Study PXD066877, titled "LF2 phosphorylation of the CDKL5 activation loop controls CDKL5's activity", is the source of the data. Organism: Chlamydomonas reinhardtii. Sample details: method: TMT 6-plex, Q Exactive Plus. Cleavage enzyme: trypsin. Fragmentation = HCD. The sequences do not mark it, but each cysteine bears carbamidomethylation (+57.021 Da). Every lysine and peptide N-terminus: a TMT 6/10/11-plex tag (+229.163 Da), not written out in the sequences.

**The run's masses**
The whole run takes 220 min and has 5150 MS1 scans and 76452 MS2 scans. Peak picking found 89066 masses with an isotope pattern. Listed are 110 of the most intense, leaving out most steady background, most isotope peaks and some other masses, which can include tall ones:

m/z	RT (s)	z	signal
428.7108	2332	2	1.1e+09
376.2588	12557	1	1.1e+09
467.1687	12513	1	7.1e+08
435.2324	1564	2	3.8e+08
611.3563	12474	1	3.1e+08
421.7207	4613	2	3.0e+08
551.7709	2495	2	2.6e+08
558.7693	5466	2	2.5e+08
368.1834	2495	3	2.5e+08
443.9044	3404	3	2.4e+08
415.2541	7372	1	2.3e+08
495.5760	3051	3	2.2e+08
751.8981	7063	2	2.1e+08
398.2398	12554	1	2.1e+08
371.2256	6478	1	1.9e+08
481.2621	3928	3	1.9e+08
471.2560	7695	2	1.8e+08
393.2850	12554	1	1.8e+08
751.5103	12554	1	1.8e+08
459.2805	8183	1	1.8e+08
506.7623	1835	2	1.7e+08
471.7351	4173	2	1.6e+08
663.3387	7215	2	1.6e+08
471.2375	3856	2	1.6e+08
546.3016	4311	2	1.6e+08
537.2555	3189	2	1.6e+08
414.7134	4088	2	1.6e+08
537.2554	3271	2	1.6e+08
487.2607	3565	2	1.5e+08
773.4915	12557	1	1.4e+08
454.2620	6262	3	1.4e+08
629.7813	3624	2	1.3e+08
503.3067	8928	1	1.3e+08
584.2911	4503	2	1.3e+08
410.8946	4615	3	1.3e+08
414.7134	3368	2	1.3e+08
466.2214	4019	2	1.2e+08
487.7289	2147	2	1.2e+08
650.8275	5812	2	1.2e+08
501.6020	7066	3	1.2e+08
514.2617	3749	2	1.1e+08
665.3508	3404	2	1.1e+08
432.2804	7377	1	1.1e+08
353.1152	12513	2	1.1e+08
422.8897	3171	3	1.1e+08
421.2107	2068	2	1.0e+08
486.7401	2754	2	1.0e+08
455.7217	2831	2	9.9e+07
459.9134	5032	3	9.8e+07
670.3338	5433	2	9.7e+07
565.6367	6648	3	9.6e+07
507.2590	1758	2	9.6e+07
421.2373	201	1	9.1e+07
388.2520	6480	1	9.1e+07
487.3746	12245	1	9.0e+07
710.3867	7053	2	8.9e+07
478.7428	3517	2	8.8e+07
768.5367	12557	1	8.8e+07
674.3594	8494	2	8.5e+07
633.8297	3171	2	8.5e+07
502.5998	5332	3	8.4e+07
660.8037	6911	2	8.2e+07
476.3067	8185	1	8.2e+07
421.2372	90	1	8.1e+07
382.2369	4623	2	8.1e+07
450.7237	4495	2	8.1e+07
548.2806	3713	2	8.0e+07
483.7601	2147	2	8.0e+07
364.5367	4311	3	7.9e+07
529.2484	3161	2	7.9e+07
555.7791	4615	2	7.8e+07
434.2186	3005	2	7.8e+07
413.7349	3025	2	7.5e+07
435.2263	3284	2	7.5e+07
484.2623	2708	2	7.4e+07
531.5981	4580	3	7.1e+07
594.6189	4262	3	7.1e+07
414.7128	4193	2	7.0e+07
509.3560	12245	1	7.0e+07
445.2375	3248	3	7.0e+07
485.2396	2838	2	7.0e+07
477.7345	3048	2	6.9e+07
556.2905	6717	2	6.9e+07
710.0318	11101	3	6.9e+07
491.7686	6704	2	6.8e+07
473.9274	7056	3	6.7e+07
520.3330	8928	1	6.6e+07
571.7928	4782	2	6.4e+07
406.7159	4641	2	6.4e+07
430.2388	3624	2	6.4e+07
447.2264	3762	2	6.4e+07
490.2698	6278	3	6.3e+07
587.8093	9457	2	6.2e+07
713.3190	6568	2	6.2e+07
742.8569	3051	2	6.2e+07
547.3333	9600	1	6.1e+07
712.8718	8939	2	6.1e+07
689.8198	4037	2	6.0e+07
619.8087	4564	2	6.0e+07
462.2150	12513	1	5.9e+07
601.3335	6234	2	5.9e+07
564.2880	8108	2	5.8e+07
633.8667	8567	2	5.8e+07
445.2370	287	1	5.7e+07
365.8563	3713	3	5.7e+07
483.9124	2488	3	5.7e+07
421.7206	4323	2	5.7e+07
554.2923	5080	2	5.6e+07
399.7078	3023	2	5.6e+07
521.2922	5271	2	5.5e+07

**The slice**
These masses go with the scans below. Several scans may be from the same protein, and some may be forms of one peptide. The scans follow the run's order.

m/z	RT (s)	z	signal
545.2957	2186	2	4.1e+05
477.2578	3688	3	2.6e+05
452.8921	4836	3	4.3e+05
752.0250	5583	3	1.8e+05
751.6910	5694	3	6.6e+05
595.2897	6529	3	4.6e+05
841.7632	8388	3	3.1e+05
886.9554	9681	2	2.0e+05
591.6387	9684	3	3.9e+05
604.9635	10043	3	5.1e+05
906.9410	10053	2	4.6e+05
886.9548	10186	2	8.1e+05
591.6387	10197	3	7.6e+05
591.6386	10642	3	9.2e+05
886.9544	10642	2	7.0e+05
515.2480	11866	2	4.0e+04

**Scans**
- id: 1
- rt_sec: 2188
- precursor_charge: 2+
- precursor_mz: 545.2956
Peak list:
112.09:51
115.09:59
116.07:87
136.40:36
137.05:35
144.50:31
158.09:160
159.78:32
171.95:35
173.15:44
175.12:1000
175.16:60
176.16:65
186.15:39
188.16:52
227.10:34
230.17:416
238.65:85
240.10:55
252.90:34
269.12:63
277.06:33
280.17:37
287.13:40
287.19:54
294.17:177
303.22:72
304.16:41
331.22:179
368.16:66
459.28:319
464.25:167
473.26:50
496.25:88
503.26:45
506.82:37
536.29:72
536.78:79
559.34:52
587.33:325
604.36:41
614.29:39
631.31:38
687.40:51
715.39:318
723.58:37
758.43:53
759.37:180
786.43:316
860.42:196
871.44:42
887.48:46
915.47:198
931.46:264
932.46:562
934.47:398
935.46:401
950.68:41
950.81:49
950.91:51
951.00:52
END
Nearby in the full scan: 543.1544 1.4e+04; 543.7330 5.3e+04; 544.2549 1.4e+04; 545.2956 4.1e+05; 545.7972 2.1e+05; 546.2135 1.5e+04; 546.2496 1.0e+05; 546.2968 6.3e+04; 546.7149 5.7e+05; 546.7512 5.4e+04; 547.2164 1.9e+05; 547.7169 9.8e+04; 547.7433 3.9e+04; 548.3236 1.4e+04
Peak identities: 175.12 [y1 +R], 304.16 [y2 +E], 503.26 [y4 +QA], 631.31 [y5 +Q], 759.37 [y6 +Q], 331.22 [b1 +T], 459.28 [b2 +Q], 587.33 [b3 +Q], 715.39 [b4 +Q], 786.43 [b5 +A], 915.47 [b6 +E], 158.09 [y1-NH3], 287.13 [y2-NH3], 614.29 [y5-NH3], 303.22 [a1], 559.34 [a3], 687.40 [a4], 758.43 [a5], 887.48 [a6], 536.29 [precursor-H2O 2+], 536.78 [precursor-NH3 2+], 112.09 [imm. R-NH3], 230.17 [tag ion]
ID: TQQQAER
Assignment confidence: very strong, 99%
Protein: Cilia- and flagella-associated protein 100 (FAP100, A8I4E9)

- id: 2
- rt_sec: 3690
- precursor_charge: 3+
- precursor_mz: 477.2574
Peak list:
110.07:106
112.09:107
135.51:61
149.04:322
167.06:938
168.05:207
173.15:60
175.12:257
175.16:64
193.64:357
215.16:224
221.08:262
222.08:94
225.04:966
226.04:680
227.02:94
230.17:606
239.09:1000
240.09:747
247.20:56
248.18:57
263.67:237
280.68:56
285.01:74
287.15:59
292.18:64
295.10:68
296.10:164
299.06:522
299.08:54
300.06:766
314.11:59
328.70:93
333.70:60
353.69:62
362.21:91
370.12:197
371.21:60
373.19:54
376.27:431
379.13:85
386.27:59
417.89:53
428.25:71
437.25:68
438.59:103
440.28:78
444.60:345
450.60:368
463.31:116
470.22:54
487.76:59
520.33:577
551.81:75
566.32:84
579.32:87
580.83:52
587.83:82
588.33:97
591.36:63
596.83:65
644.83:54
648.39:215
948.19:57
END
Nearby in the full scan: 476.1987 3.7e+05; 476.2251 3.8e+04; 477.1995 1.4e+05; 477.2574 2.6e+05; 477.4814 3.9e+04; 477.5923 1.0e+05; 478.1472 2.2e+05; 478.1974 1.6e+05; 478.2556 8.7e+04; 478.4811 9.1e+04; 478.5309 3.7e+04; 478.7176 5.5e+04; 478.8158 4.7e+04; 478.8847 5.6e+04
Peak identities: 376.27 [y1 +K], 463.31 [y2 +S], 520.33 [y3 +G], 591.36 [y4 +A], 648.39 [y5 +G], 386.27 [b1 +R], 193.64 [b1 2+], 440.28 [b2-NH3], 263.67 [b3-H3PO4 2+], 292.18 [b4-H3PO4 2+], 371.21 [b6-H3PO4 2+], 444.60 [precursor-H3PO4 3+], 112.09 [imm. R-NH3], 230.17 [tag ion]
ID: RAS[+79.9663]GTGAGSK
Assignment confidence: very strong, 99%
Protein: Uncharacterized protein (CHLRE_07g319800v5, A0A2K3DIZ3)

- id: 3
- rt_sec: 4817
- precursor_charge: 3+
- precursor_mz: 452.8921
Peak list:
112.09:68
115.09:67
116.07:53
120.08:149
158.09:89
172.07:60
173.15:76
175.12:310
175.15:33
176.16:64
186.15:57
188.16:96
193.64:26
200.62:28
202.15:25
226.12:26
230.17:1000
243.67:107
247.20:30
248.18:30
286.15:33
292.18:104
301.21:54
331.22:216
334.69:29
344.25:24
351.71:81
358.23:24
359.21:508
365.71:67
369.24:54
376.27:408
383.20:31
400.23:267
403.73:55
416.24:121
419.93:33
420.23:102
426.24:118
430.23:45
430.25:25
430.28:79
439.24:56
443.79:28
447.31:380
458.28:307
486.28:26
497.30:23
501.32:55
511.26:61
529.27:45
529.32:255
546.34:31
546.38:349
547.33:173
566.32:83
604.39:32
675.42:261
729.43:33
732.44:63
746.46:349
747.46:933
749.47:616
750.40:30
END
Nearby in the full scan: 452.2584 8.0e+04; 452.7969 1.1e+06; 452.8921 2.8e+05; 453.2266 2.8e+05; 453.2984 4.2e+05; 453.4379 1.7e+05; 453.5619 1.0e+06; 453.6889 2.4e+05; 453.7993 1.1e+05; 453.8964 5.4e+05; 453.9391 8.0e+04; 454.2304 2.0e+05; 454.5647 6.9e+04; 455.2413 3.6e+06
Peak identities: 175.12 [y1 +R], 400.23 [y3 +PQ], 200.62 [y3 2+], 529.27 [y4 +E], 226.12 [y5 3+ +F], 193.64 [b1 2+ +R], 158.09 [y1-NH3], 286.15 [y2-NH3], 383.20 [y3-NH3], 511.26 [y4-H2O], 497.30 [b2-NH3], 292.18 [b3-H3PO4 2+], 365.71 [b4-H3PO4 2+], 430.23 [b5-H3PO4 2+], 420.23 [precursor-H3PO4 3+], 112.09 [imm. R-NH3], 120.08 [imm. F], 230.17 [tag ion]
ID: RQS[+79.9663]FEPQR
Assignment confidence: very strong, 99%
Protein: Uncharacterized protein (CHLRE_15g634750v5, A0A2K3CWC7)

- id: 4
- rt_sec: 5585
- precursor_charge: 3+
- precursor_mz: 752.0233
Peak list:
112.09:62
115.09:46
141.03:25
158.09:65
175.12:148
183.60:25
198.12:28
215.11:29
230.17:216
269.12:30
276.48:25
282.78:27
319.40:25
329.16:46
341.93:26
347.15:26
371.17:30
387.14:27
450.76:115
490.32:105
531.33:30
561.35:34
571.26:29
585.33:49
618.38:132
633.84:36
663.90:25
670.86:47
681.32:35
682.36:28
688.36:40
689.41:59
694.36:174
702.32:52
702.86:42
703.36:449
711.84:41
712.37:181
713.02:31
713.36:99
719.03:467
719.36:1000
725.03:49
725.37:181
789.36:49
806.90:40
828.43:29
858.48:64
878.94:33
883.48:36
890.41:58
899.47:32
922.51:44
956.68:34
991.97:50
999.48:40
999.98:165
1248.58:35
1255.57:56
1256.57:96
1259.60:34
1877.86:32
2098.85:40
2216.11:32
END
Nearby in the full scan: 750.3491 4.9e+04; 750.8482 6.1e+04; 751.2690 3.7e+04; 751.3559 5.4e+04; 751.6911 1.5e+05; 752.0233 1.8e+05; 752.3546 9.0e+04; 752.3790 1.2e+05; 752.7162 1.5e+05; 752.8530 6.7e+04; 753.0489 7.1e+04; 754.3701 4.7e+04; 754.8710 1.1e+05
Peak identities: 175.12 [y1 +R], 702.32 [y10], 789.36 [y11 +S], 890.41 [y12 +T], 450.76 [b6 2+], 158.09 [y1-NH3], 215.11 [y2-NH3], 329.16 [y4-NH3], 571.26 [y8-NH3], 1255.57 [y17-H3PO4], 883.48 [b6-NH3], 719.03 [precursor-H3PO4 3+], 112.09 [imm. R-NH3], 230.17 [tag ion], 719.36 [precursor-H3PO4 3+ isotope], 1256.57 [y17-H3PO4 isotope]
ID: ANESLRPGAAS[+79.9663]TSGGGGGAGGGR picked at isotope +1
Assignment confidence: weak, 55%
Protein: non-specific serine/threonine protein kinase (CHLRE_12g514650v5, Q6UPR0), if the peptide is right

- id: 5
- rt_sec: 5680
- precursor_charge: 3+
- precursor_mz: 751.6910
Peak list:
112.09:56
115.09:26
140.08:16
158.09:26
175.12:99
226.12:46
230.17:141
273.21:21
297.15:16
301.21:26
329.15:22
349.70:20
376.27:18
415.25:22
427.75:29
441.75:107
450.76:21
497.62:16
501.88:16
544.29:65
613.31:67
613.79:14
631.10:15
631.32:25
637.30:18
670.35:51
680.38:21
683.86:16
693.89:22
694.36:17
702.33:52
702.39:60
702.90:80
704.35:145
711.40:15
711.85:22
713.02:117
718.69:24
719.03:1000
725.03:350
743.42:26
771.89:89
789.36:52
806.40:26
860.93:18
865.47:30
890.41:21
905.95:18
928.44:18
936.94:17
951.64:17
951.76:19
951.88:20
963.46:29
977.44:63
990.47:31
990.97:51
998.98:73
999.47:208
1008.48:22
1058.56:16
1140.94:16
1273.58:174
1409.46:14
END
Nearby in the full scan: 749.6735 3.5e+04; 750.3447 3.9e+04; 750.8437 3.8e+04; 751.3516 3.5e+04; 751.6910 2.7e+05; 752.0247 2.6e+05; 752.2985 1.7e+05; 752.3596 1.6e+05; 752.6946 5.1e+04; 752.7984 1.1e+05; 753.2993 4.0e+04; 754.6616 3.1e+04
Peak identities: 175.12 [y1 +R], 702.33 [y10], 789.36 [y11 +S], 890.41 [y12 +T], 1273.58 [y17], 637.30 [y17 2+], 771.89 [y19 2+ +LR], 301.21 [b1 +A], 415.25 [b2 +N], 544.29 [b3 +E], 158.09 [y1-NH3], 329.15 [y4-NH3], 806.40 [y20-H3PO4 2+], 613.31 [b4-H3PO4], 441.75 [b6-H3PO4 2+], 683.86 [b12-H3PO4 2+], 990.97 [b22-H3PO4 2+], 273.21 [a1], 719.03 [precursor-H3PO4 3+], 226.12 [internal PGA], 297.15 [internal PGAA], 112.09 [imm. R-NH3], 230.17 [tag ion]
ID: ANES[+79.9663]LRPGAASTSGGGGGAGGGR
Assignment confidence: strong, 90%
Protein: non-specific serine/threonine protein kinase (CHLRE_12g514650v5, Q6UPR0)

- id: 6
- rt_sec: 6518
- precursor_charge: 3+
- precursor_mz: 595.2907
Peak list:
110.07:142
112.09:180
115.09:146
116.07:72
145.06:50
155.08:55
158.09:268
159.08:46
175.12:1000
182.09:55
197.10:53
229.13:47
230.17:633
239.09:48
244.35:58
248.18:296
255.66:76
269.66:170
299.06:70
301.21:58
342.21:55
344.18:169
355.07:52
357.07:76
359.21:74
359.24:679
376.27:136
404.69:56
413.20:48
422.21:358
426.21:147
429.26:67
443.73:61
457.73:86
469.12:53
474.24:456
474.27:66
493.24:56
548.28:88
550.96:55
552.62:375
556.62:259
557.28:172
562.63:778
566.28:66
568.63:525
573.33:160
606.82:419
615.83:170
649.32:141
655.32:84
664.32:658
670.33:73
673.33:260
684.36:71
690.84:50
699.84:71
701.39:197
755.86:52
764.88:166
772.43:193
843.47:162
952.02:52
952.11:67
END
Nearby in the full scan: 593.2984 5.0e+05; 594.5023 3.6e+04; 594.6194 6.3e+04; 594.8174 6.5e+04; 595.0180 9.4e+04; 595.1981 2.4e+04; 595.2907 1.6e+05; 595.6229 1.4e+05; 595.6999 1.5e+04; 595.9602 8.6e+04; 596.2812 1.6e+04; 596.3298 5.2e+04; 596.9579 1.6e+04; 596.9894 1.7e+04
Peak identities: 175.12 [y1 +R], 359.24 [y3 +AL], 474.27 [y4 +D], 573.33 [y5 +V], 701.39 [y6 +Q], 772.43 [y7 +A], 843.47 [y8 +A], 359.21 [b1 +E], 474.24 [b2 +D], 344.18 [b4 2+ +GR], 158.09 [y1-NH3], 342.21 [y3-NH3], 229.13 [y4-NH3 2+], 684.36 [y6-NH3], 670.33 [b4-NH3], 422.21 [b6-H3PO4 2+], 457.73 [b7-H3PO4 2+], 493.24 [b8-H3PO4 2+], 557.28 [b9-H3PO4 2+], 664.32 [b11-H3PO4 2+], 699.84 [b12-H3PO4 2+], 562.63 [precursor-H3PO4 3+], 112.09 [imm. R-NH3], 230.17 [tag ion]
ID: EDGRSS[+79.9663]AAQVDALR
Assignment confidence: weak, 60%
Other candidates: EDGRS[+79.9663]SAAQVDALR [weak, 40%]
These differ only in where the modification sits.
Protein: Carbonic anhydrase (CHLRE_09g405750v5, A7UCH9)

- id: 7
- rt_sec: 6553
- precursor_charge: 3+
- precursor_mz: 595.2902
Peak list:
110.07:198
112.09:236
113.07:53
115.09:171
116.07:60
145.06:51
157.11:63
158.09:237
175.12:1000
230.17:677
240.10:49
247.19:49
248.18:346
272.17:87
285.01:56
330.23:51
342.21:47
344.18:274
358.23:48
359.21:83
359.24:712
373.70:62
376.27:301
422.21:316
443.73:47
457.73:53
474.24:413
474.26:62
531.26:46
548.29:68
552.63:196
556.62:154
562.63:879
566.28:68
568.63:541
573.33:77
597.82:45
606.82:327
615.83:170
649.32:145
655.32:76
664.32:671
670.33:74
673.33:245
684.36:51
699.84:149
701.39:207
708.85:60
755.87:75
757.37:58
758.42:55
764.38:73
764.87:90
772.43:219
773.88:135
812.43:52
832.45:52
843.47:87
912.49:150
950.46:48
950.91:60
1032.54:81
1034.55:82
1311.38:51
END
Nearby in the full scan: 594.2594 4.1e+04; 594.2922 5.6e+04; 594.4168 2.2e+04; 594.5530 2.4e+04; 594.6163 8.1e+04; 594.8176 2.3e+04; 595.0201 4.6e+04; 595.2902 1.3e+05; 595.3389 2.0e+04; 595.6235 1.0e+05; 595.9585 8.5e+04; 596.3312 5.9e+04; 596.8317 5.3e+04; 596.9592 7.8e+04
Peak identities: 175.12 [y1 +R], 359.24 [y3 +AL], 474.26 [y4 +D], 573.33 [y5 +V], 701.39 [y6 +Q], 772.43 [y7 +A], 843.47 [y8 +A], 359.21 [b1 +E], 474.24 [b2 +D], 531.26 [b3 +G], 344.18 [b4 2+ +R], 157.11 [y1-H2O], 158.09 [y1-NH3], 342.21 [y3-NH3], 684.36 [y6-NH3], 912.49 [y9-H3PO4], 606.82 [y12-H3PO4 2+], 670.33 [b4-NH3], 757.37 [b5-NH3], 422.21 [b6-H3PO4 2+], 457.73 [b7-H3PO4 2+], 664.32 [b11-H3PO4 2+], 699.84 [b12-H3PO4 2+], 562.63 [precursor-H3PO4 3+], 112.09 [imm. R-NH3], 230.17 [tag ion]
ID: EDGRSS[+79.9663]AAQVDALR
Assignment confidence: moderate, 80%
Other candidates: EDGRS[+79.9663]SAAQVDALR [very weak, 15%]
These differ only in where the modification sits.
Protein: Carbonic anhydrase (CHLRE_09g405750v5, A7UCH9)

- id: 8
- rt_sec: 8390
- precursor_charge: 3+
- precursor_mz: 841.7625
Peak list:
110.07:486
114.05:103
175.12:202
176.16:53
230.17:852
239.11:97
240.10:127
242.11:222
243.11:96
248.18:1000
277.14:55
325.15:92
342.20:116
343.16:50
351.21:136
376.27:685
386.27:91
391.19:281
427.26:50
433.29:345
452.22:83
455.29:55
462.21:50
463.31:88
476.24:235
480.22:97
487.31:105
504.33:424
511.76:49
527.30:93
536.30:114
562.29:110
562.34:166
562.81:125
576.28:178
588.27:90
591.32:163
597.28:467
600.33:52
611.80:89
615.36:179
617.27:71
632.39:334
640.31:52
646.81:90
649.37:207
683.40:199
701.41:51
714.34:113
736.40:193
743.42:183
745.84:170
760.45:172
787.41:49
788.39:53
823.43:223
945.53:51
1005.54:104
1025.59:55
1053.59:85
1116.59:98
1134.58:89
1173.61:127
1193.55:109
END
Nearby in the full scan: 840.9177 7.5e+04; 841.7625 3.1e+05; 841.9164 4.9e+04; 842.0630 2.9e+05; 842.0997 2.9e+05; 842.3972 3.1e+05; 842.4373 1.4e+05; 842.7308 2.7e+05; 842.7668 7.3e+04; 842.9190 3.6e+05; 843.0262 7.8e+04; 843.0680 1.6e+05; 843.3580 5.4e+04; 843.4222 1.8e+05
Peak identities: 376.27 [y1 +K], 504.33 [y2 +Q], 632.39 [y3 +Q], 760.45 [y4 +Q], 945.53 [y6 +GQ], 1116.59 [y9 +GGG], 1173.61 [y10 +G], 386.27 [b1 +R], 277.14 [b2 2+ +S[+79.9663]], 391.19 [b4 2+ +LD], 476.24 [b6 2+ +LG], 511.76 [b7 2+ +A], 576.28 [b8 2+ +E], 611.80 [b9 2+ +A], 640.31 [b10 2+ +G], 487.31 [y2-NH3], 615.36 [y3-NH3], 743.42 [y4-NH3], 455.29 [b2-H3PO4], 683.40 [b4-H3PO4], 342.20 [b4-H3PO4 2+], 427.26 [b6-H3PO4 2+], 1053.59 [b8-H3PO4], 527.30 [b8-H3PO4 2+], 562.81 [b9-H3PO4 2+], 591.32 [b10-H3PO4 2+], 243.11 [internal GGQ], 230.17 [tag ion]
ID: RS[+79.9663]LDLGAEAGAGGGGGQQQQK
Assignment confidence: very strong, 99%
Protein: Uncharacterized protein (CHLRE_15g634750v5, A0A2K3CWC7)

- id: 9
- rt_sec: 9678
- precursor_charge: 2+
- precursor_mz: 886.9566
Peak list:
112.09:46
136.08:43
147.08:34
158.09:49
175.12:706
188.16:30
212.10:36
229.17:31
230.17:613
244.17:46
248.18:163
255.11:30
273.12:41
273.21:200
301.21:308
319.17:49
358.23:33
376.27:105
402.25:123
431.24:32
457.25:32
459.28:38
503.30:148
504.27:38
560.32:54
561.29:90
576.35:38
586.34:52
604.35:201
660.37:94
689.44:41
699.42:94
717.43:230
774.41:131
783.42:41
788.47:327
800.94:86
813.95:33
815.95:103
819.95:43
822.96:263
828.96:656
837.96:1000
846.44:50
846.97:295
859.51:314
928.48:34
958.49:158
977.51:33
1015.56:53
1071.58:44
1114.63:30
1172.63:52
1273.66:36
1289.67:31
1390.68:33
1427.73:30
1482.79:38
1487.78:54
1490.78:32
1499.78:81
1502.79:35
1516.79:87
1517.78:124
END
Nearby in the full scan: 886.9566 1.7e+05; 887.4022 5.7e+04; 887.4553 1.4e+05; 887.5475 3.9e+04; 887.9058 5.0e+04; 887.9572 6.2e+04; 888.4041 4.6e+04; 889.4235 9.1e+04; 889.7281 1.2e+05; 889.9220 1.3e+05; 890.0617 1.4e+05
Peak identities: 175.12 [y1 +R], 504.27 [y4 +TLD], 561.29 [y5 +G], 660.37 [y6 +V], 301.21 [b1 +A], 402.25 [b2 +T], 503.30 [b3 +T], 604.35 [b4 +T], 717.43 [b5 +L], 788.47 [b6 +A], 859.51 [b7 +A], 158.09 [y1-NH3], 273.12 [y2-NH3], 958.49 [y10-H3PO4], 1071.58 [y11-H3PO4], 1172.63 [y12-H3PO4], 1273.66 [y13-H3PO4], 586.34 [b4-H2O], 699.42 [b5-H2O], 1015.56 [b9-H3PO4], 1114.63 [b10-H3PO4], 273.21 [a1], 576.35 [a4], 689.44 [a5], 837.96 [precursor-H3PO4 2+], 112.09 [imm. R-NH3], 230.17 [tag ion]
ID: ATTTLAASS[+79.9663]VGTLDR
Assignment confidence: moderate, 70%
Other candidates: ATTTLAAS[+79.9663]SVGTLDR [very weak, 30%]
These differ only in where the modification sits.
Protein: Cilia- and flagella-associated protein 100 (FAP100, A8I4E9)

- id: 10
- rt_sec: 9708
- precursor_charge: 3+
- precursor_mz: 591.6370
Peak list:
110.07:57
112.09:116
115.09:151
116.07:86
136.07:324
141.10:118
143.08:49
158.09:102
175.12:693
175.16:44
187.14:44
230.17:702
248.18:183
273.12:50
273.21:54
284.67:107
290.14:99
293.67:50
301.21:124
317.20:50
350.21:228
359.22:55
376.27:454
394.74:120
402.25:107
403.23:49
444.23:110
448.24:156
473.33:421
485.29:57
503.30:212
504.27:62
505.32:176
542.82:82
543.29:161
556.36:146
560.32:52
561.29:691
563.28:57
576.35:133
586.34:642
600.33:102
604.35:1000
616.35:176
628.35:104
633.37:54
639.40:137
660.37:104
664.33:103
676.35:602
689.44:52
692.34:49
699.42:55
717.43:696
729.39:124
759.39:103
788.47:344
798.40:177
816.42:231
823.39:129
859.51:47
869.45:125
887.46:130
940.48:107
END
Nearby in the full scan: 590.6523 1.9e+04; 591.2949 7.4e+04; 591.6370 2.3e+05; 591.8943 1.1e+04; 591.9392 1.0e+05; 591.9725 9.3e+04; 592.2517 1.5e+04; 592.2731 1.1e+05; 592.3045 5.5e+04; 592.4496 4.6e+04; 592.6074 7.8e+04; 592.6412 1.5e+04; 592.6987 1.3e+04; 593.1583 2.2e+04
Peak identities: 175.12 [y1 +R], 290.14 [y2 +D], 403.23 [y3 +L], 504.27 [y4 +T], 561.29 [y5 +G], 660.37 [y6 +V], 301.21 [b1 +A], 402.25 [b2 +T], 503.30 [b3 +T], 604.35 [b4 +T], 717.43 [b5 +L], 788.47 [b6 +A], 859.51 [b7 +A], 158.09 [y1-NH3], 273.12 [y2-NH3], 543.29 [y5-H2O], 729.39 [y7-H3PO4], 816.42 [y8-H3PO4], 887.46 [y9-H3PO4], 444.23 [y9-H3PO4 2+], 485.29 [b3-H2O], 586.34 [b4-H2O], 699.42 [b5-H2O], 273.21 [a1], 576.35 [a4], 689.44 [a5], 115.09 [internal AA-CO], 143.08 [internal AA], 112.09 [imm. R-NH3], 230.17 [tag ion]
ID: ATTTLAASS[+79.9663]VGTLDR
Assignment confidence: strong, 90%
Other candidates: ATTTLAAS[+79.9663]SVGTLDR [very weak, 10%]
These differ only in where the modification sits.
Protein: Cilia- and flagella-associated protein 100 (FAP100, A8I4E9)

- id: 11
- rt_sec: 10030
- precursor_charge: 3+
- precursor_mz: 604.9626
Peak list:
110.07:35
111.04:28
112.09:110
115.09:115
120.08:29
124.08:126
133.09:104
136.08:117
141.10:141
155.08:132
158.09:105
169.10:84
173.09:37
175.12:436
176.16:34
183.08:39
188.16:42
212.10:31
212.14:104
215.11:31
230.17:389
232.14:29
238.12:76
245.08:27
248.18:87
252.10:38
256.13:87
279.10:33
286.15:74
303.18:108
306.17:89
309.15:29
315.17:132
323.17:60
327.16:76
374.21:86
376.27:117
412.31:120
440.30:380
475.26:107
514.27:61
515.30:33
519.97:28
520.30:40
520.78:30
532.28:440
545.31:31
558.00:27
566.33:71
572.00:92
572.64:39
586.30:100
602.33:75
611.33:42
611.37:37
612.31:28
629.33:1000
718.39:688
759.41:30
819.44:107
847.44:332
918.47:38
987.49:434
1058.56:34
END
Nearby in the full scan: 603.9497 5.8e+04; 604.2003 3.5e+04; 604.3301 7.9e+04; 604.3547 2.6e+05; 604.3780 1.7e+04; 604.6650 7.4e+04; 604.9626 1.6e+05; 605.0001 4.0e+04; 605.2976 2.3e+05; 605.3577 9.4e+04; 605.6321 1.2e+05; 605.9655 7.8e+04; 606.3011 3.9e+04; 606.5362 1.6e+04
Peak identities: 175.12 [y1 +R], 232.14 [y2 +G], 303.18 [y3 +A], 374.21 [y4 +A], 475.26 [y5 +T], 532.28 [y6 +G], 629.33 [y7 +P], 315.17 [y7 2+], 440.30 [b2 +PI], 718.39 [b4 +YD], 847.44 [b5 +E], 918.47 [b6 +A], 158.09 [y1-NH3], 215.11 [y2-NH3], 286.15 [y3-NH3], 514.27 [y6-H2O], 611.33 [y7-H2O], 612.31 [y7-NH3], 306.17 [y7-H2O 2+], 987.49 [b7-H3PO4], 412.31 [a2], 819.44 [a5], 155.08 [internal PG], 173.09 [internal TA], 238.12 [internal PGT-H2O], 245.08 [internal DE], 256.13 [internal PGT], 279.10 [internal YD], 327.16 [internal PGTA], 112.09 [imm. R-NH3], 136.08 [imm. Y], 230.17 [tag ion]
ID: PIYDEAS[+79.9663]VPGTAAGR
Assignment confidence: very strong, 99%
Protein: Cilia- and flagella-associated protein 100 (FAP100, A8I4E9)

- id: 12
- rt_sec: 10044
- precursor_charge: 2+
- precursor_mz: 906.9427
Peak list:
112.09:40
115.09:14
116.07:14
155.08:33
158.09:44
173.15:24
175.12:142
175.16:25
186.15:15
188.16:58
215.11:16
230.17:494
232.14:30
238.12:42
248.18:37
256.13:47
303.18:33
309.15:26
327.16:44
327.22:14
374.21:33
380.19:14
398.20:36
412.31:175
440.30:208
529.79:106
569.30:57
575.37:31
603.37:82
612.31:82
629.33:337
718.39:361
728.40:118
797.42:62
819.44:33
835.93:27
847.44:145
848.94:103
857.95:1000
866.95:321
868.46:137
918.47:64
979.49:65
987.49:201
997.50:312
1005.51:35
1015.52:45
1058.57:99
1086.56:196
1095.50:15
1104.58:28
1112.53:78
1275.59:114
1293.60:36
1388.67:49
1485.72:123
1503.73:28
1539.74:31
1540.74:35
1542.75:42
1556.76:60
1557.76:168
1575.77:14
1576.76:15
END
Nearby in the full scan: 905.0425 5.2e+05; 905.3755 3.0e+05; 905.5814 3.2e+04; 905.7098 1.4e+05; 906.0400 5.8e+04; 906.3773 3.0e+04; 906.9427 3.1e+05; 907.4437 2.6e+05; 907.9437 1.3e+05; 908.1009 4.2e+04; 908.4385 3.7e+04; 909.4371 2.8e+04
Same neutral mass as scan 11, in a different charge state and at about the same time. Recurring here: scan 11's b4, b5, b6, y1, y2, y3, y4 and y7.
Peak identities: 175.12 [y1 +R], 232.14 [y2 +G], 303.18 [y3 +A], 374.21 [y4 +A], 629.33 [y7 +PGT], 728.40 [y8 +V], 327.22 [b1 +P], 440.30 [b2 +I], 603.37 [b3 +Y], 718.39 [b4 +D], 847.44 [b5 +E], 918.47 [b6 +A], 158.09 [y1-NH3], 215.11 [y2-NH3], 612.31 [y7-NH3], 797.42 [y9-H3PO4], 868.46 [y10-H3PO4], 997.50 [y11-H3PO4], 1112.53 [y12-H3PO4], 1275.59 [y13-H3PO4], 1388.67 [y14-H3PO4], 987.49 [b7-H3PO4], 1086.56 [b8-H3PO4], 412.31 [a2], 575.37 [a3], 819.44 [a5], 857.95 [precursor-H3PO4 2+], 155.08 [internal PG], 238.12 [internal PGT-H2O], 256.13 [internal PGT], 327.16 [internal PGTA], 398.20 [internal PGTAA], 112.09 [imm. R-NH3], 230.17 [tag ion]
ID: PIYDEAS[+79.9663]VPGTAAGR
Assignment confidence: very strong, 99%
Protein: Cilia- and flagella-associated protein 100 (FAP100, A8I4E9)

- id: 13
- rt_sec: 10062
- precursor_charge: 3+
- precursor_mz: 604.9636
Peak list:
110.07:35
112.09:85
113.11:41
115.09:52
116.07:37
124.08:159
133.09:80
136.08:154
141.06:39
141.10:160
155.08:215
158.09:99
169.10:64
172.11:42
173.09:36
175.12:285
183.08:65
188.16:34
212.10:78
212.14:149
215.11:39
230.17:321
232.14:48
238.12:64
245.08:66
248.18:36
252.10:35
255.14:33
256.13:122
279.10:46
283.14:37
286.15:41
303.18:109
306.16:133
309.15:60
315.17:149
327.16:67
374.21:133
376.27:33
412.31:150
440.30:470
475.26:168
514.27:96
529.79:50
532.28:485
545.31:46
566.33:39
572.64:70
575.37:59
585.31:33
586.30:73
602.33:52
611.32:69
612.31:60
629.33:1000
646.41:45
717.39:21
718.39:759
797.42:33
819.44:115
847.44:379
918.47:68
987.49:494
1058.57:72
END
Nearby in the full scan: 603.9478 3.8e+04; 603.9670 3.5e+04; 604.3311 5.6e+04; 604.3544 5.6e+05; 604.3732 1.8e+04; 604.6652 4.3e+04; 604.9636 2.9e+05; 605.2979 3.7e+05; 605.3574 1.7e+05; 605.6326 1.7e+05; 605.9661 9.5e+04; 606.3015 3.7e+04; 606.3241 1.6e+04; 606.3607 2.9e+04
Same neutral mass as scan 12, in a different charge state and at about the same time. The peaks in common include that scan's b4, b5, b6, y1, y2, y3, y4 and y7.
Peak identities: 175.12 [y1 +R], 232.14 [y2 +G], 303.18 [y3 +A], 374.21 [y4 +A], 475.26 [y5 +T], 532.28 [y6 +G], 629.33 [y7 +P], 315.17 [y7 2+], 440.30 [b2 +PI], 718.39 [b4 +YD], 847.44 [b5 +E], 918.47 [b6 +A], 158.09 [y1-NH3], 215.11 [y2-NH3], 286.15 [y3-NH3], 514.27 [y6-H2O], 611.32 [y7-H2O], 612.31 [y7-NH3], 306.16 [y7-H2O 2+], 797.42 [y9-H3PO4], 987.49 [b7-H3PO4], 412.31 [a2], 575.37 [a3], 819.44 [a5], 155.08 [internal PG], 173.09 [internal TA], 238.12 [internal PGT-H2O], 245.08 [internal DE], 256.13 [internal PGT], 279.10 [internal YD], 327.16 [internal PGTA], 112.09 [imm. R-NH3], 136.08 [imm. Y], 230.17 [tag ion]
ID: PIYDEAS[+79.9663]VPGTAAGR
Assignment confidence: very strong, 99%
Protein: Cilia- and flagella-associated protein 100 (FAP100, A8I4E9)

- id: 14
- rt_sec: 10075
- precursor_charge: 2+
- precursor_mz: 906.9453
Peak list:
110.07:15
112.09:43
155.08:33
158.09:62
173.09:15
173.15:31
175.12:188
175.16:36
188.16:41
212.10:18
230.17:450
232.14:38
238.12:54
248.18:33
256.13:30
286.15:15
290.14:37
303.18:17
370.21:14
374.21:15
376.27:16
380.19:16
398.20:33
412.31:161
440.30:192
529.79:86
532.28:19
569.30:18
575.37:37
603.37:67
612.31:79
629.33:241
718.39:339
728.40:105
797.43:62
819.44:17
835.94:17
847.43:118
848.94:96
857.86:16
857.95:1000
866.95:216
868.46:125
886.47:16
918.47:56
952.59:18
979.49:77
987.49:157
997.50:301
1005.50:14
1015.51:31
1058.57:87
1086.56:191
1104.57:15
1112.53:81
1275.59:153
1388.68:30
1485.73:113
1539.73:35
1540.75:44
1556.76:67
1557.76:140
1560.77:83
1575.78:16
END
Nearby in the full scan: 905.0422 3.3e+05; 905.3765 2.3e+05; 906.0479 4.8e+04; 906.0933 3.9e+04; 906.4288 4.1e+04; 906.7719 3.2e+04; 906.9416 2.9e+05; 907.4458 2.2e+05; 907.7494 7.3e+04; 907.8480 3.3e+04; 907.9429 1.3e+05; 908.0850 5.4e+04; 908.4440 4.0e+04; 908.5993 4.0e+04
The same precursor as scan 12. Recurring here: scan 12's b5, b6, y1, y2, y3, y4, y7 and y8.
Peak identities: 175.12 [y1 +R], 232.14 [y2 +G], 303.18 [y3 +A], 374.21 [y4 +A], 532.28 [y6 +GT], 629.33 [y7 +P], 728.40 [y8 +V], 440.30 [b2 +PI], 603.37 [b3 +Y], 718.39 [b4 +D], 847.43 [b5 +E], 918.47 [b6 +A], 158.09 [y1-NH3], 286.15 [y3-NH3], 612.31 [y7-NH3], 797.43 [y9-H3PO4], 868.46 [y10-H3PO4], 997.50 [y11-H3PO4], 1112.53 [y12-H3PO4], 1275.59 [y13-H3PO4], 1388.68 [y14-H3PO4], 987.49 [b7-H3PO4], 1086.56 [b8-H3PO4], 412.31 [a2], 575.37 [a3], 819.44 [a5], 857.95 [precursor-H3PO4 2+], 155.08 [internal PG], 173.09 [internal TA], 238.12 [internal PGT-H2O], 256.13 [internal PGT], 398.20 [internal PGTAA], 112.09 [imm. R-NH3], 230.17 [tag ion]
ID: PIYDEAS[+79.9663]VPGTAAGR
Assignment confidence: very strong, 99%
Protein: Cilia- and flagella-associated protein 100 (FAP100, A8I4E9)

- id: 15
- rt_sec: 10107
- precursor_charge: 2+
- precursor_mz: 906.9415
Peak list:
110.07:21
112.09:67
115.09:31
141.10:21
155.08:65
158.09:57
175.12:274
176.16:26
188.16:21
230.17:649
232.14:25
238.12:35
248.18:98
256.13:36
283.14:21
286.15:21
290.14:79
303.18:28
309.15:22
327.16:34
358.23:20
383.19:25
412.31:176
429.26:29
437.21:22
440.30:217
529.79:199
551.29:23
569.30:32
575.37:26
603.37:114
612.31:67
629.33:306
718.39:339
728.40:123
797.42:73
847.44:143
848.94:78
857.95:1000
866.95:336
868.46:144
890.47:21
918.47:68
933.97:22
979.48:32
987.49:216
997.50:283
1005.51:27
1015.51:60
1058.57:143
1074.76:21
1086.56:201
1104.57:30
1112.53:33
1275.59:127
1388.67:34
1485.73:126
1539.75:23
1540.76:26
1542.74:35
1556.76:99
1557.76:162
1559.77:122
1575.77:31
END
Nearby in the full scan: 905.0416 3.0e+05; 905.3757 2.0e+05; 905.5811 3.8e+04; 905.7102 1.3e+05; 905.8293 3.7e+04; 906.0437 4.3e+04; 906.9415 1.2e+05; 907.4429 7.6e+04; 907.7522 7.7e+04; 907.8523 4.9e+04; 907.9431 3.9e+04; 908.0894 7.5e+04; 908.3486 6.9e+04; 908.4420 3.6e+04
Same neutral mass as scan 13, in a different charge state. Recurring here: scan 13's b2, b4, b5, b6, y1, y2, y3 and y7.
Peak identities: 175.12 [y1 +R], 232.14 [y2 +G], 303.18 [y3 +A], 629.33 [y7], 728.40 [y8 +V], 440.30 [b2 +PI], 603.37 [b3 +Y], 718.39 [b4 +D], 847.44 [b5 +E], 918.47 [b6 +A], 158.09 [y1-NH3], 286.15 [y3-NH3], 612.31 [y7-NH3], 797.42 [y9-H3PO4], 868.46 [y10-H3PO4], 997.50 [y11-H3PO4], 1112.53 [y12-H3PO4], 1275.59 [y13-H3PO4], 1388.67 [y14-H3PO4], 987.49 [b7-H3PO4], 1086.56 [b8-H3PO4], 412.31 [a2], 575.37 [a3], 890.47 [a6], 857.95 [precursor-H3PO4 2+], 155.08 [internal PG], 238.12 [internal PGT-H2O], 256.13 [internal PGT], 327.16 [internal PGTA], 112.09 [imm. R-NH3], 230.17 [tag ion]
ID: PIYDEAS[+79.9663]VPGTAAGR
Assignment confidence: very strong, 99%
Protein: Cilia- and flagella-associated protein 100 (FAP100, A8I4E9)

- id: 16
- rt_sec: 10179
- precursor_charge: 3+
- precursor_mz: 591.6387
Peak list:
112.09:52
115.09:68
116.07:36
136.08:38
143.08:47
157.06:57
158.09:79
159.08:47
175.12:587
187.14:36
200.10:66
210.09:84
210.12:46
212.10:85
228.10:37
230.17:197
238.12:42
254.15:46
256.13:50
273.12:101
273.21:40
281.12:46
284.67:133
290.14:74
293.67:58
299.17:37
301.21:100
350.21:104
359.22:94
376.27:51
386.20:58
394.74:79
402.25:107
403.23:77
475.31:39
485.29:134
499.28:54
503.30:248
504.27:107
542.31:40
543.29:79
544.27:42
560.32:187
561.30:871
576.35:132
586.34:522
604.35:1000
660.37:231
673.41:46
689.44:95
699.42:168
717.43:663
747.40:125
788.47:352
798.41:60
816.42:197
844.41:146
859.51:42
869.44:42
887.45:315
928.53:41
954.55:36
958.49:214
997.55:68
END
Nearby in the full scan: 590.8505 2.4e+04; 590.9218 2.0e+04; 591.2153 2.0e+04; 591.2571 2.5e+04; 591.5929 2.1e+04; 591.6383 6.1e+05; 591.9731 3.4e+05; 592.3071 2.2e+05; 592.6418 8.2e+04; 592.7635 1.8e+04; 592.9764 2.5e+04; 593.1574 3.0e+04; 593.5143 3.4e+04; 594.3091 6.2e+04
Same precursor as scan 10, but 8 min later. A modification may sit on another residue here, which would move the fragments between the two sites. Shared peaks include scan 10's b6, b7, y1, y2, y3, y4, y5 and y6.
Peak identities: 175.12 [y1 +R], 290.14 [y2 +D], 403.23 [y3 +L], 504.27 [y4 +T], 561.30 [y5 +G], 660.37 [y6 +V], 747.40 [y7 +S], 301.21 [b1 +A], 402.25 [b2 +T], 503.30 [b3 +T], 604.35 [b4 +T], 717.43 [b5 +L], 788.47 [b6 +A], 859.51 [b7 +A], 158.09 [y1-NH3], 273.12 [y2-NH3], 386.20 [y3-NH3], 543.29 [y5-H2O], 544.27 [y5-NH3], 816.42 [y8-H3PO4], 887.45 [y9-H3PO4], 958.49 [y10-H3PO4], 485.29 [b3-H2O], 586.34 [b4-H2O], 699.42 [b5-H2O], 928.53 [b8-H3PO4], 273.21 [a1], 475.31 [a3], 576.35 [a4], 689.44 [a5], 115.09 [internal AA-CO], 143.08 [internal AA], 159.08 [internal GT], 112.09 [imm. R-NH3], 230.17 [tag ion]
ID: ATTTLAAS[+79.9663]SVGTLDR
Assignment confidence: very strong, 98%
Protein: Cilia- and flagella-associated protein 100 (FAP100, A8I4E9)

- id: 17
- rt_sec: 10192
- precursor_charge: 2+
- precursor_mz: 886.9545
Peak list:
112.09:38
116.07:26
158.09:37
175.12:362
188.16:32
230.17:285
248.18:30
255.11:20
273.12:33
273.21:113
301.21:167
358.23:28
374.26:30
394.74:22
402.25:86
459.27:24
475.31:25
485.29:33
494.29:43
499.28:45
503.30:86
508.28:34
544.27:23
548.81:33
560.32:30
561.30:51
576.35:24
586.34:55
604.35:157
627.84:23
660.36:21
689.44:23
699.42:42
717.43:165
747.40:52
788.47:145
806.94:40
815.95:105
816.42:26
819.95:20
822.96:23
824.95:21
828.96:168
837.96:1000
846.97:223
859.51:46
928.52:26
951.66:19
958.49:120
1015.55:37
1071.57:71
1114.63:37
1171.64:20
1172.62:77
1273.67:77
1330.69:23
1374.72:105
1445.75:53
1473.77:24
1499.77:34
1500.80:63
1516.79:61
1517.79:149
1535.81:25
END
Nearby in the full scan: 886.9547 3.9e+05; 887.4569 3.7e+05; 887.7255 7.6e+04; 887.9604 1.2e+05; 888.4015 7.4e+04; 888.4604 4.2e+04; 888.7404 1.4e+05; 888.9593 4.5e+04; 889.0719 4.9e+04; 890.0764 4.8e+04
Same neutral mass as scan 16, at another charge and at about the same time. The peaks in common include scan 16's b4, b5, b6, b7, y1, y5, y6 and y7.
Peak identities: 175.12 [y1 +R], 561.30 [y5], 660.36 [y6 +V], 747.40 [y7 +S], 301.21 [b1 +A], 402.25 [b2 +T], 503.30 [b3 +T], 604.35 [b4 +T], 717.43 [b5 +L], 788.47 [b6 +A], 859.51 [b7 +A], 158.09 [y1-NH3], 273.12 [y2-NH3], 544.27 [y5-NH3], 816.42 [y8-H3PO4], 958.49 [y10-H3PO4], 1071.57 [y11-H3PO4], 1172.62 [y12-H3PO4], 1273.67 [y13-H3PO4], 1374.72 [y14-H3PO4], 485.29 [b3-H2O], 586.34 [b4-H2O], 699.42 [b5-H2O], 928.52 [b8-H3PO4], 1015.55 [b9-H3PO4], 1114.63 [b10-H3PO4], 1171.64 [b11-H3PO4], 1500.80 [b14-H3PO4], 273.21 [a1], 374.26 [a2], 475.31 [a3], 576.35 [a4], 689.44 [a5], 837.96 [precursor-H3PO4 2+], 112.09 [imm. R-NH3], 230.17 [tag ion]
ID: ATTTLAAS[+79.9663]SVGTLDR
Assignment confidence: very strong, 98%
Protein: Cilia- and flagella-associated protein 100 (FAP100, A8I4E9)

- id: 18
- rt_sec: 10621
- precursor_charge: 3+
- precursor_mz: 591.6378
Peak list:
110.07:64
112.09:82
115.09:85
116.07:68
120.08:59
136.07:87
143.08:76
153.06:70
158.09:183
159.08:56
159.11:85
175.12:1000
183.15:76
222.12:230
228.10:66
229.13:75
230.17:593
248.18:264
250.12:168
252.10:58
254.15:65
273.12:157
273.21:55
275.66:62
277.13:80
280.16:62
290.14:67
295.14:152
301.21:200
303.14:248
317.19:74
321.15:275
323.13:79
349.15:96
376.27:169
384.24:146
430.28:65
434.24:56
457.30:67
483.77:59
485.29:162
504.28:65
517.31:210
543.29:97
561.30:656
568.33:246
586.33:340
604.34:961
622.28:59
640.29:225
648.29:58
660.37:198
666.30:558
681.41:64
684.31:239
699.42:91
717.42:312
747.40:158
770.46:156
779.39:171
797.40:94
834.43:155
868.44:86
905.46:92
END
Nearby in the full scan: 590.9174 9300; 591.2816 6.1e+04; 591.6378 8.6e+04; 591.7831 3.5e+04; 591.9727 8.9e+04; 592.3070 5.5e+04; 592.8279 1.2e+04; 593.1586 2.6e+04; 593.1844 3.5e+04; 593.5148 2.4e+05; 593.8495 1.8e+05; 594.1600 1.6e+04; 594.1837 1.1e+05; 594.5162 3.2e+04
The same precursor as scan 10, but 15 min later. A modification may sit on another residue here, which would move the fragments between the two sites. Recurring here: scan 10's b1, y1, y2, y4, y5 and y6.
Peak identities: 175.12 [y1 +R], 290.14 [y2 +D], 504.28 [y4 +TL], 561.30 [y5 +G], 660.37 [y6 +V], 747.40 [y7 +S], 834.43 [y8 +S], 905.46 [y9 +A], 301.21 [b1 +A], 684.31 [b4 +T[+79.9663]TT], 797.40 [b5 +L], 868.44 [b6 +A], 158.09 [y1-NH3], 273.12 [y2-NH3], 543.29 [y5-H2O], 384.24 [b2-H3PO4], 485.29 [b3-H3PO4], 586.33 [b4-H3PO4], 666.30 [b4-H2O], 699.42 [b5-H3PO4], 779.39 [b5-H2O], 770.46 [b6-H3PO4], 273.21 [a1], 115.09 [internal AA-CO], 143.08 [internal AA], 159.08 [internal AS], 112.09 [imm. R-NH3], 230.17 [tag ion]
ID: AT[+79.9663]TTLAASSVGTLDR
Assignment confidence: strong, 95%
Other candidates: ATT[+79.9663]TLAASSVGTLDR [very weak, 5%]
These differ only in where the modification sits.
Protein: Cilia- and flagella-associated protein 100 (FAP100, A8I4E9)

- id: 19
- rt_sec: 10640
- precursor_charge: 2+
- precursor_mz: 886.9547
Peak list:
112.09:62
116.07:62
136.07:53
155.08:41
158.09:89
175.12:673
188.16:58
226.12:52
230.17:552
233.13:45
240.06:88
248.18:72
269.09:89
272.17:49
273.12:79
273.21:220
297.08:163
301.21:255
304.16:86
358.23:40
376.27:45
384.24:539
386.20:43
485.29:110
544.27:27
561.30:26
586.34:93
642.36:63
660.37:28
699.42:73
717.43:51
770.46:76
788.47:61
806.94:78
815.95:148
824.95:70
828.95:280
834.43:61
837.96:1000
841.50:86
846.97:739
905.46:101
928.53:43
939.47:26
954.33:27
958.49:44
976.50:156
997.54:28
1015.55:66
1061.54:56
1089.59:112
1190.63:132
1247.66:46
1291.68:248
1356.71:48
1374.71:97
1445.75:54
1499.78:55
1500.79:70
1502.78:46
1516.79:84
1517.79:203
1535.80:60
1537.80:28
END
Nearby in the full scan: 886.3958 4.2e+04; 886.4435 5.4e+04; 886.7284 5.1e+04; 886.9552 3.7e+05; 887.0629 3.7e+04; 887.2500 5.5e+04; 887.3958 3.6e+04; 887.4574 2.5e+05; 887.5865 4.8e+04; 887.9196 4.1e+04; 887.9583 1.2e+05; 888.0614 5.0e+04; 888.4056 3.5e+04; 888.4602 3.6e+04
The same precursor as scan 17, but 7 min later. A modification may sit on another residue here, which would move the fragments between the two sites. The peaks in common include scan 17's b1, y1, y5 and y6.
Peak identities: 175.12 [y1 +R], 561.30 [y5], 660.37 [y6 +V], 834.43 [y8 +SS], 905.46 [y9 +A], 976.50 [y10 +A], 1089.59 [y11 +L], 1190.63 [y12 +T], 1291.68 [y13 +T], 301.21 [b1 +A], 939.47 [b7], 158.09 [y1-NH3], 273.12 [y2-NH3], 386.20 [y3-NH3], 544.27 [y5-NH3], 642.36 [y6-H2O], 958.49 [y10-H2O], 1374.71 [y14-H3PO4], 384.24 [b2-H3PO4], 485.29 [b3-H3PO4], 586.34 [b4-H3PO4], 699.42 [b5-H3PO4], 770.46 [b6-H3PO4], 841.50 [b7-H3PO4], 928.53 [b8-H3PO4], 1015.55 [b9-H3PO4], 1500.79 [b14-H3PO4], 273.21 [a1], 837.96 [precursor-H3PO4 2+], 112.09 [imm. R-NH3], 230.17 [tag ion]
ID: AT[+79.9663]TTLAASSVGTLDR
Assignment confidence: very strong, 99%
Protein: Cilia- and flagella-associated protein 100 (FAP100, A8I4E9)

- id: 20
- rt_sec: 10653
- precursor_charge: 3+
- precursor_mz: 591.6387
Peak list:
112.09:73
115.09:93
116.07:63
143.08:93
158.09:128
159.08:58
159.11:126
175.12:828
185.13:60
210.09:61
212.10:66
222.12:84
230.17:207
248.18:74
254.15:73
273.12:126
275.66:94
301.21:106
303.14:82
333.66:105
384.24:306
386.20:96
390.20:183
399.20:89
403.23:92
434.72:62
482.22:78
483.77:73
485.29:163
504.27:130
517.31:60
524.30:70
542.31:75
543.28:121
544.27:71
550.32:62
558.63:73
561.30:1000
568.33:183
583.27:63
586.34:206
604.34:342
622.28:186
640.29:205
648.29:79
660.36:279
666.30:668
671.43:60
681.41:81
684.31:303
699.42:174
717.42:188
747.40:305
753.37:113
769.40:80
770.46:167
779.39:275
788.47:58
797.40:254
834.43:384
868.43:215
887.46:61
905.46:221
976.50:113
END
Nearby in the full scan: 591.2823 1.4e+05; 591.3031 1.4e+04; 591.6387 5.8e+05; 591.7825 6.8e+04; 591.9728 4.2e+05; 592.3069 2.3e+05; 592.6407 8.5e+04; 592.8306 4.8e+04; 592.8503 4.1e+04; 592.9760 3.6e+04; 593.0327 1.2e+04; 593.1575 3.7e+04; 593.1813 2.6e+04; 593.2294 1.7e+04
Same precursor as scan 16, but 8 min later. A modification may sit on another residue here, which would move the fragments between the two sites. Recurring here: that scan's b1, y1, y3, y4, y5, y6 and y7.
Peak identities: 175.12 [y1 +R], 403.23 [y3 +LD], 504.27 [y4 +T], 561.30 [y5 +G], 660.36 [y6 +V], 747.40 [y7 +S], 834.43 [y8 +S], 905.46 [y9 +A], 976.50 [y10 +A], 301.21 [b1 +A], 482.22 [b2 +T[+79.9663]], 583.27 [b3 +T], 684.31 [b4 +T], 797.40 [b5 +L], 868.43 [b6 +A], 158.09 [y1-NH3], 273.12 [y2-NH3], 386.20 [y3-NH3], 543.28 [y5-H2O], 544.27 [y5-NH3], 887.46 [y9-H2O], 384.24 [b2-H3PO4], 485.29 [b3-H3PO4], 586.34 [b4-H3PO4], 666.30 [b4-H2O], 699.42 [b5-H3PO4], 779.39 [b5-H2O], 770.46 [b6-H3PO4], 769.40 [a5], 115.09 [internal AA-CO], 143.08 [internal AA], 159.08 [internal AS], 185.13 [internal LA], 112.09 [imm. R-NH3], 230.17 [tag ion]
ID: AT[+79.9663]TTLAASSVGTLDR
Assignment confidence: very strong, 98%
Protein: Cilia- and flagella-associated protein 100 (FAP100, A8I4E9)

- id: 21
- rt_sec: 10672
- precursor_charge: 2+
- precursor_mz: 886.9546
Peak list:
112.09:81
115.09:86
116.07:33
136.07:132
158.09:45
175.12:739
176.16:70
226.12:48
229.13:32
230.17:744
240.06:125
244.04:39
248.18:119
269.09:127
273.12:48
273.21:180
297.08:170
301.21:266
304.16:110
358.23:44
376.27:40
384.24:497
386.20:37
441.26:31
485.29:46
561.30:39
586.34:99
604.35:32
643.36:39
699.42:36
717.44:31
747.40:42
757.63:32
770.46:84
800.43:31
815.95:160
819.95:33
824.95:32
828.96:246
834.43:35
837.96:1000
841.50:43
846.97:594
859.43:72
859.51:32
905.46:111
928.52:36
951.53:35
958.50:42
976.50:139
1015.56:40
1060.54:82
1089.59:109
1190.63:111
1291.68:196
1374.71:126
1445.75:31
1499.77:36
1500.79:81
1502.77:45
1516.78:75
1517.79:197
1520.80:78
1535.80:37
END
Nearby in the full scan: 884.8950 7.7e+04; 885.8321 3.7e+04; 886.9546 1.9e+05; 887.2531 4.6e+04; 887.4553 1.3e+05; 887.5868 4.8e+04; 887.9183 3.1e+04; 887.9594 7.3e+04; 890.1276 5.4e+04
Same precursor as scan 17, but 8 min later. A modification may sit on another residue here, which would move the fragments between the two sites. The peaks in common include scan 17's b1, y1, y5 and y7.
Peak identities: 175.12 [y1 +R], 561.30 [y5], 747.40 [y7 +SV], 834.43 [y8 +S], 905.46 [y9 +A], 976.50 [y10 +A], 1089.59 [y11 +L], 1190.63 [y12 +T], 1291.68 [y13 +T], 301.21 [b1 +A], 158.09 [y1-NH3], 273.12 [y2-NH3], 386.20 [y3-NH3], 958.50 [y10-H2O], 1374.71 [y14-H3PO4], 384.24 [b2-H3PO4], 485.29 [b3-H3PO4], 586.34 [b4-H3PO4], 699.42 [b5-H3PO4], 770.46 [b6-H3PO4], 841.50 [b7-H3PO4], 928.52 [b8-H3PO4], 1015.56 [b9-H3PO4], 273.21 [a1], 837.96 [precursor-H3PO4 2+], 112.09 [imm. R-NH3], 230.17 [tag ion]
ID: AT[+79.9663]TTLAASSVGTLDR
Assignment confidence: very strong, 98%
Protein: Cilia- and flagella-associated protein 100 (FAP100, A8I4E9)

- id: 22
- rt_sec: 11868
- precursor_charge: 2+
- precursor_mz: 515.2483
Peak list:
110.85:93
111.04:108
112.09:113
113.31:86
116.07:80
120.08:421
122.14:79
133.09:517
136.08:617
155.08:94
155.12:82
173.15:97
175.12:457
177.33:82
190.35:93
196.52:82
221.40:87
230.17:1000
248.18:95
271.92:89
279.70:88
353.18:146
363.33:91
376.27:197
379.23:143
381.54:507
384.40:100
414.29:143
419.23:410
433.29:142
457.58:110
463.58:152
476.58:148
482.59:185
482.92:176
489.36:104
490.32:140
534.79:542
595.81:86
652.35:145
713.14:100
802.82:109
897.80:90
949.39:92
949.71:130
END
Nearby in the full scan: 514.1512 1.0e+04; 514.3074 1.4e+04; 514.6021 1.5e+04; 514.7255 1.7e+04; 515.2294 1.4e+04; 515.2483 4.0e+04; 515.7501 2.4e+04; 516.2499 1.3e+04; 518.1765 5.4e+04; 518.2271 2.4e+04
Peak identities: nothing assigned
ID: unassigned

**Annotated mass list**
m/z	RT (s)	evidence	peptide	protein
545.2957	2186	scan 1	TQQQAER	FAP100
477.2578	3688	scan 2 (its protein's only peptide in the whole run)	RAS[+79.9663]GTGAGSK	Uncharacterized protein (A0A2K3DIZ3) (rests on one peptide)
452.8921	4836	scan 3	RQS[+79.9663]FEPQR	Uncharacterized protein (A0A2K3CWC7)
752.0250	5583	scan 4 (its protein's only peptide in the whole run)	ANESLRPGAAS[+79.9663]TSGGGGGAGGGR picked at isotope +1 (uncertain)	non-specific serine/threonine protein kinase (Q6UPR0), if the peptide is right (rests on one peptide)
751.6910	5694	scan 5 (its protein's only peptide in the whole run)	ANES[+79.9663]LRPGAASTSGGGGGAGGGR	non-specific serine/threonine protein kinase (Q6UPR0) (rests on one peptide)
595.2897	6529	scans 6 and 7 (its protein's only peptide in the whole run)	EDGRSS[+79.9663]AAQVDALR (site uncertain)	Carbonic anhydrase (A7UCH9) (rests on one peptide)
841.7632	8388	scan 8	RS[+79.9663]LDLGAEAGAGGGGGQQQQK	Uncharacterized protein (A0A2K3CWC7)
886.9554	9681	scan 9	ATTTLAASS[+79.9663]VGTLDR (site uncertain)	FAP100
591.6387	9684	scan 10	ATTTLAASS[+79.9663]VGTLDR (site uncertain)	FAP100
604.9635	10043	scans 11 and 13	PIYDEAS[+79.9663]VPGTAAGR	FAP100
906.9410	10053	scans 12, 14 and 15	PIYDEAS[+79.9663]VPGTAAGR	FAP100
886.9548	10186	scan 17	ATTTLAAS[+79.9663]SVGTLDR	FAP100
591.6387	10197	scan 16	ATTTLAAS[+79.9663]SVGTLDR	FAP100
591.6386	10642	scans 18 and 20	AT[+79.9663]TTLAASSVGTLDR	FAP100
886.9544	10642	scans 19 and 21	AT[+79.9663]TTLAASSVGTLDR	FAP100
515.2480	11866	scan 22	no label	-

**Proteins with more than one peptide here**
- Scans 1, 9, 10, 11, 12, 13, 14, 15, 16, 17, 18, 19, 20 and 21: 3 peptides of Cilia- and flagella-associated protein 100 (FAP100, A8I4E9). These scans cover residues 2-16, 94-108 and 287-293 of its 576 residues.
- Scans 3 and 8: 2 peptides of Uncharacterized protein (CHLRE_15g634750v5, A0A2K3CWC7). These scans cover residues 283-303 and 428-435 of its 451 residues.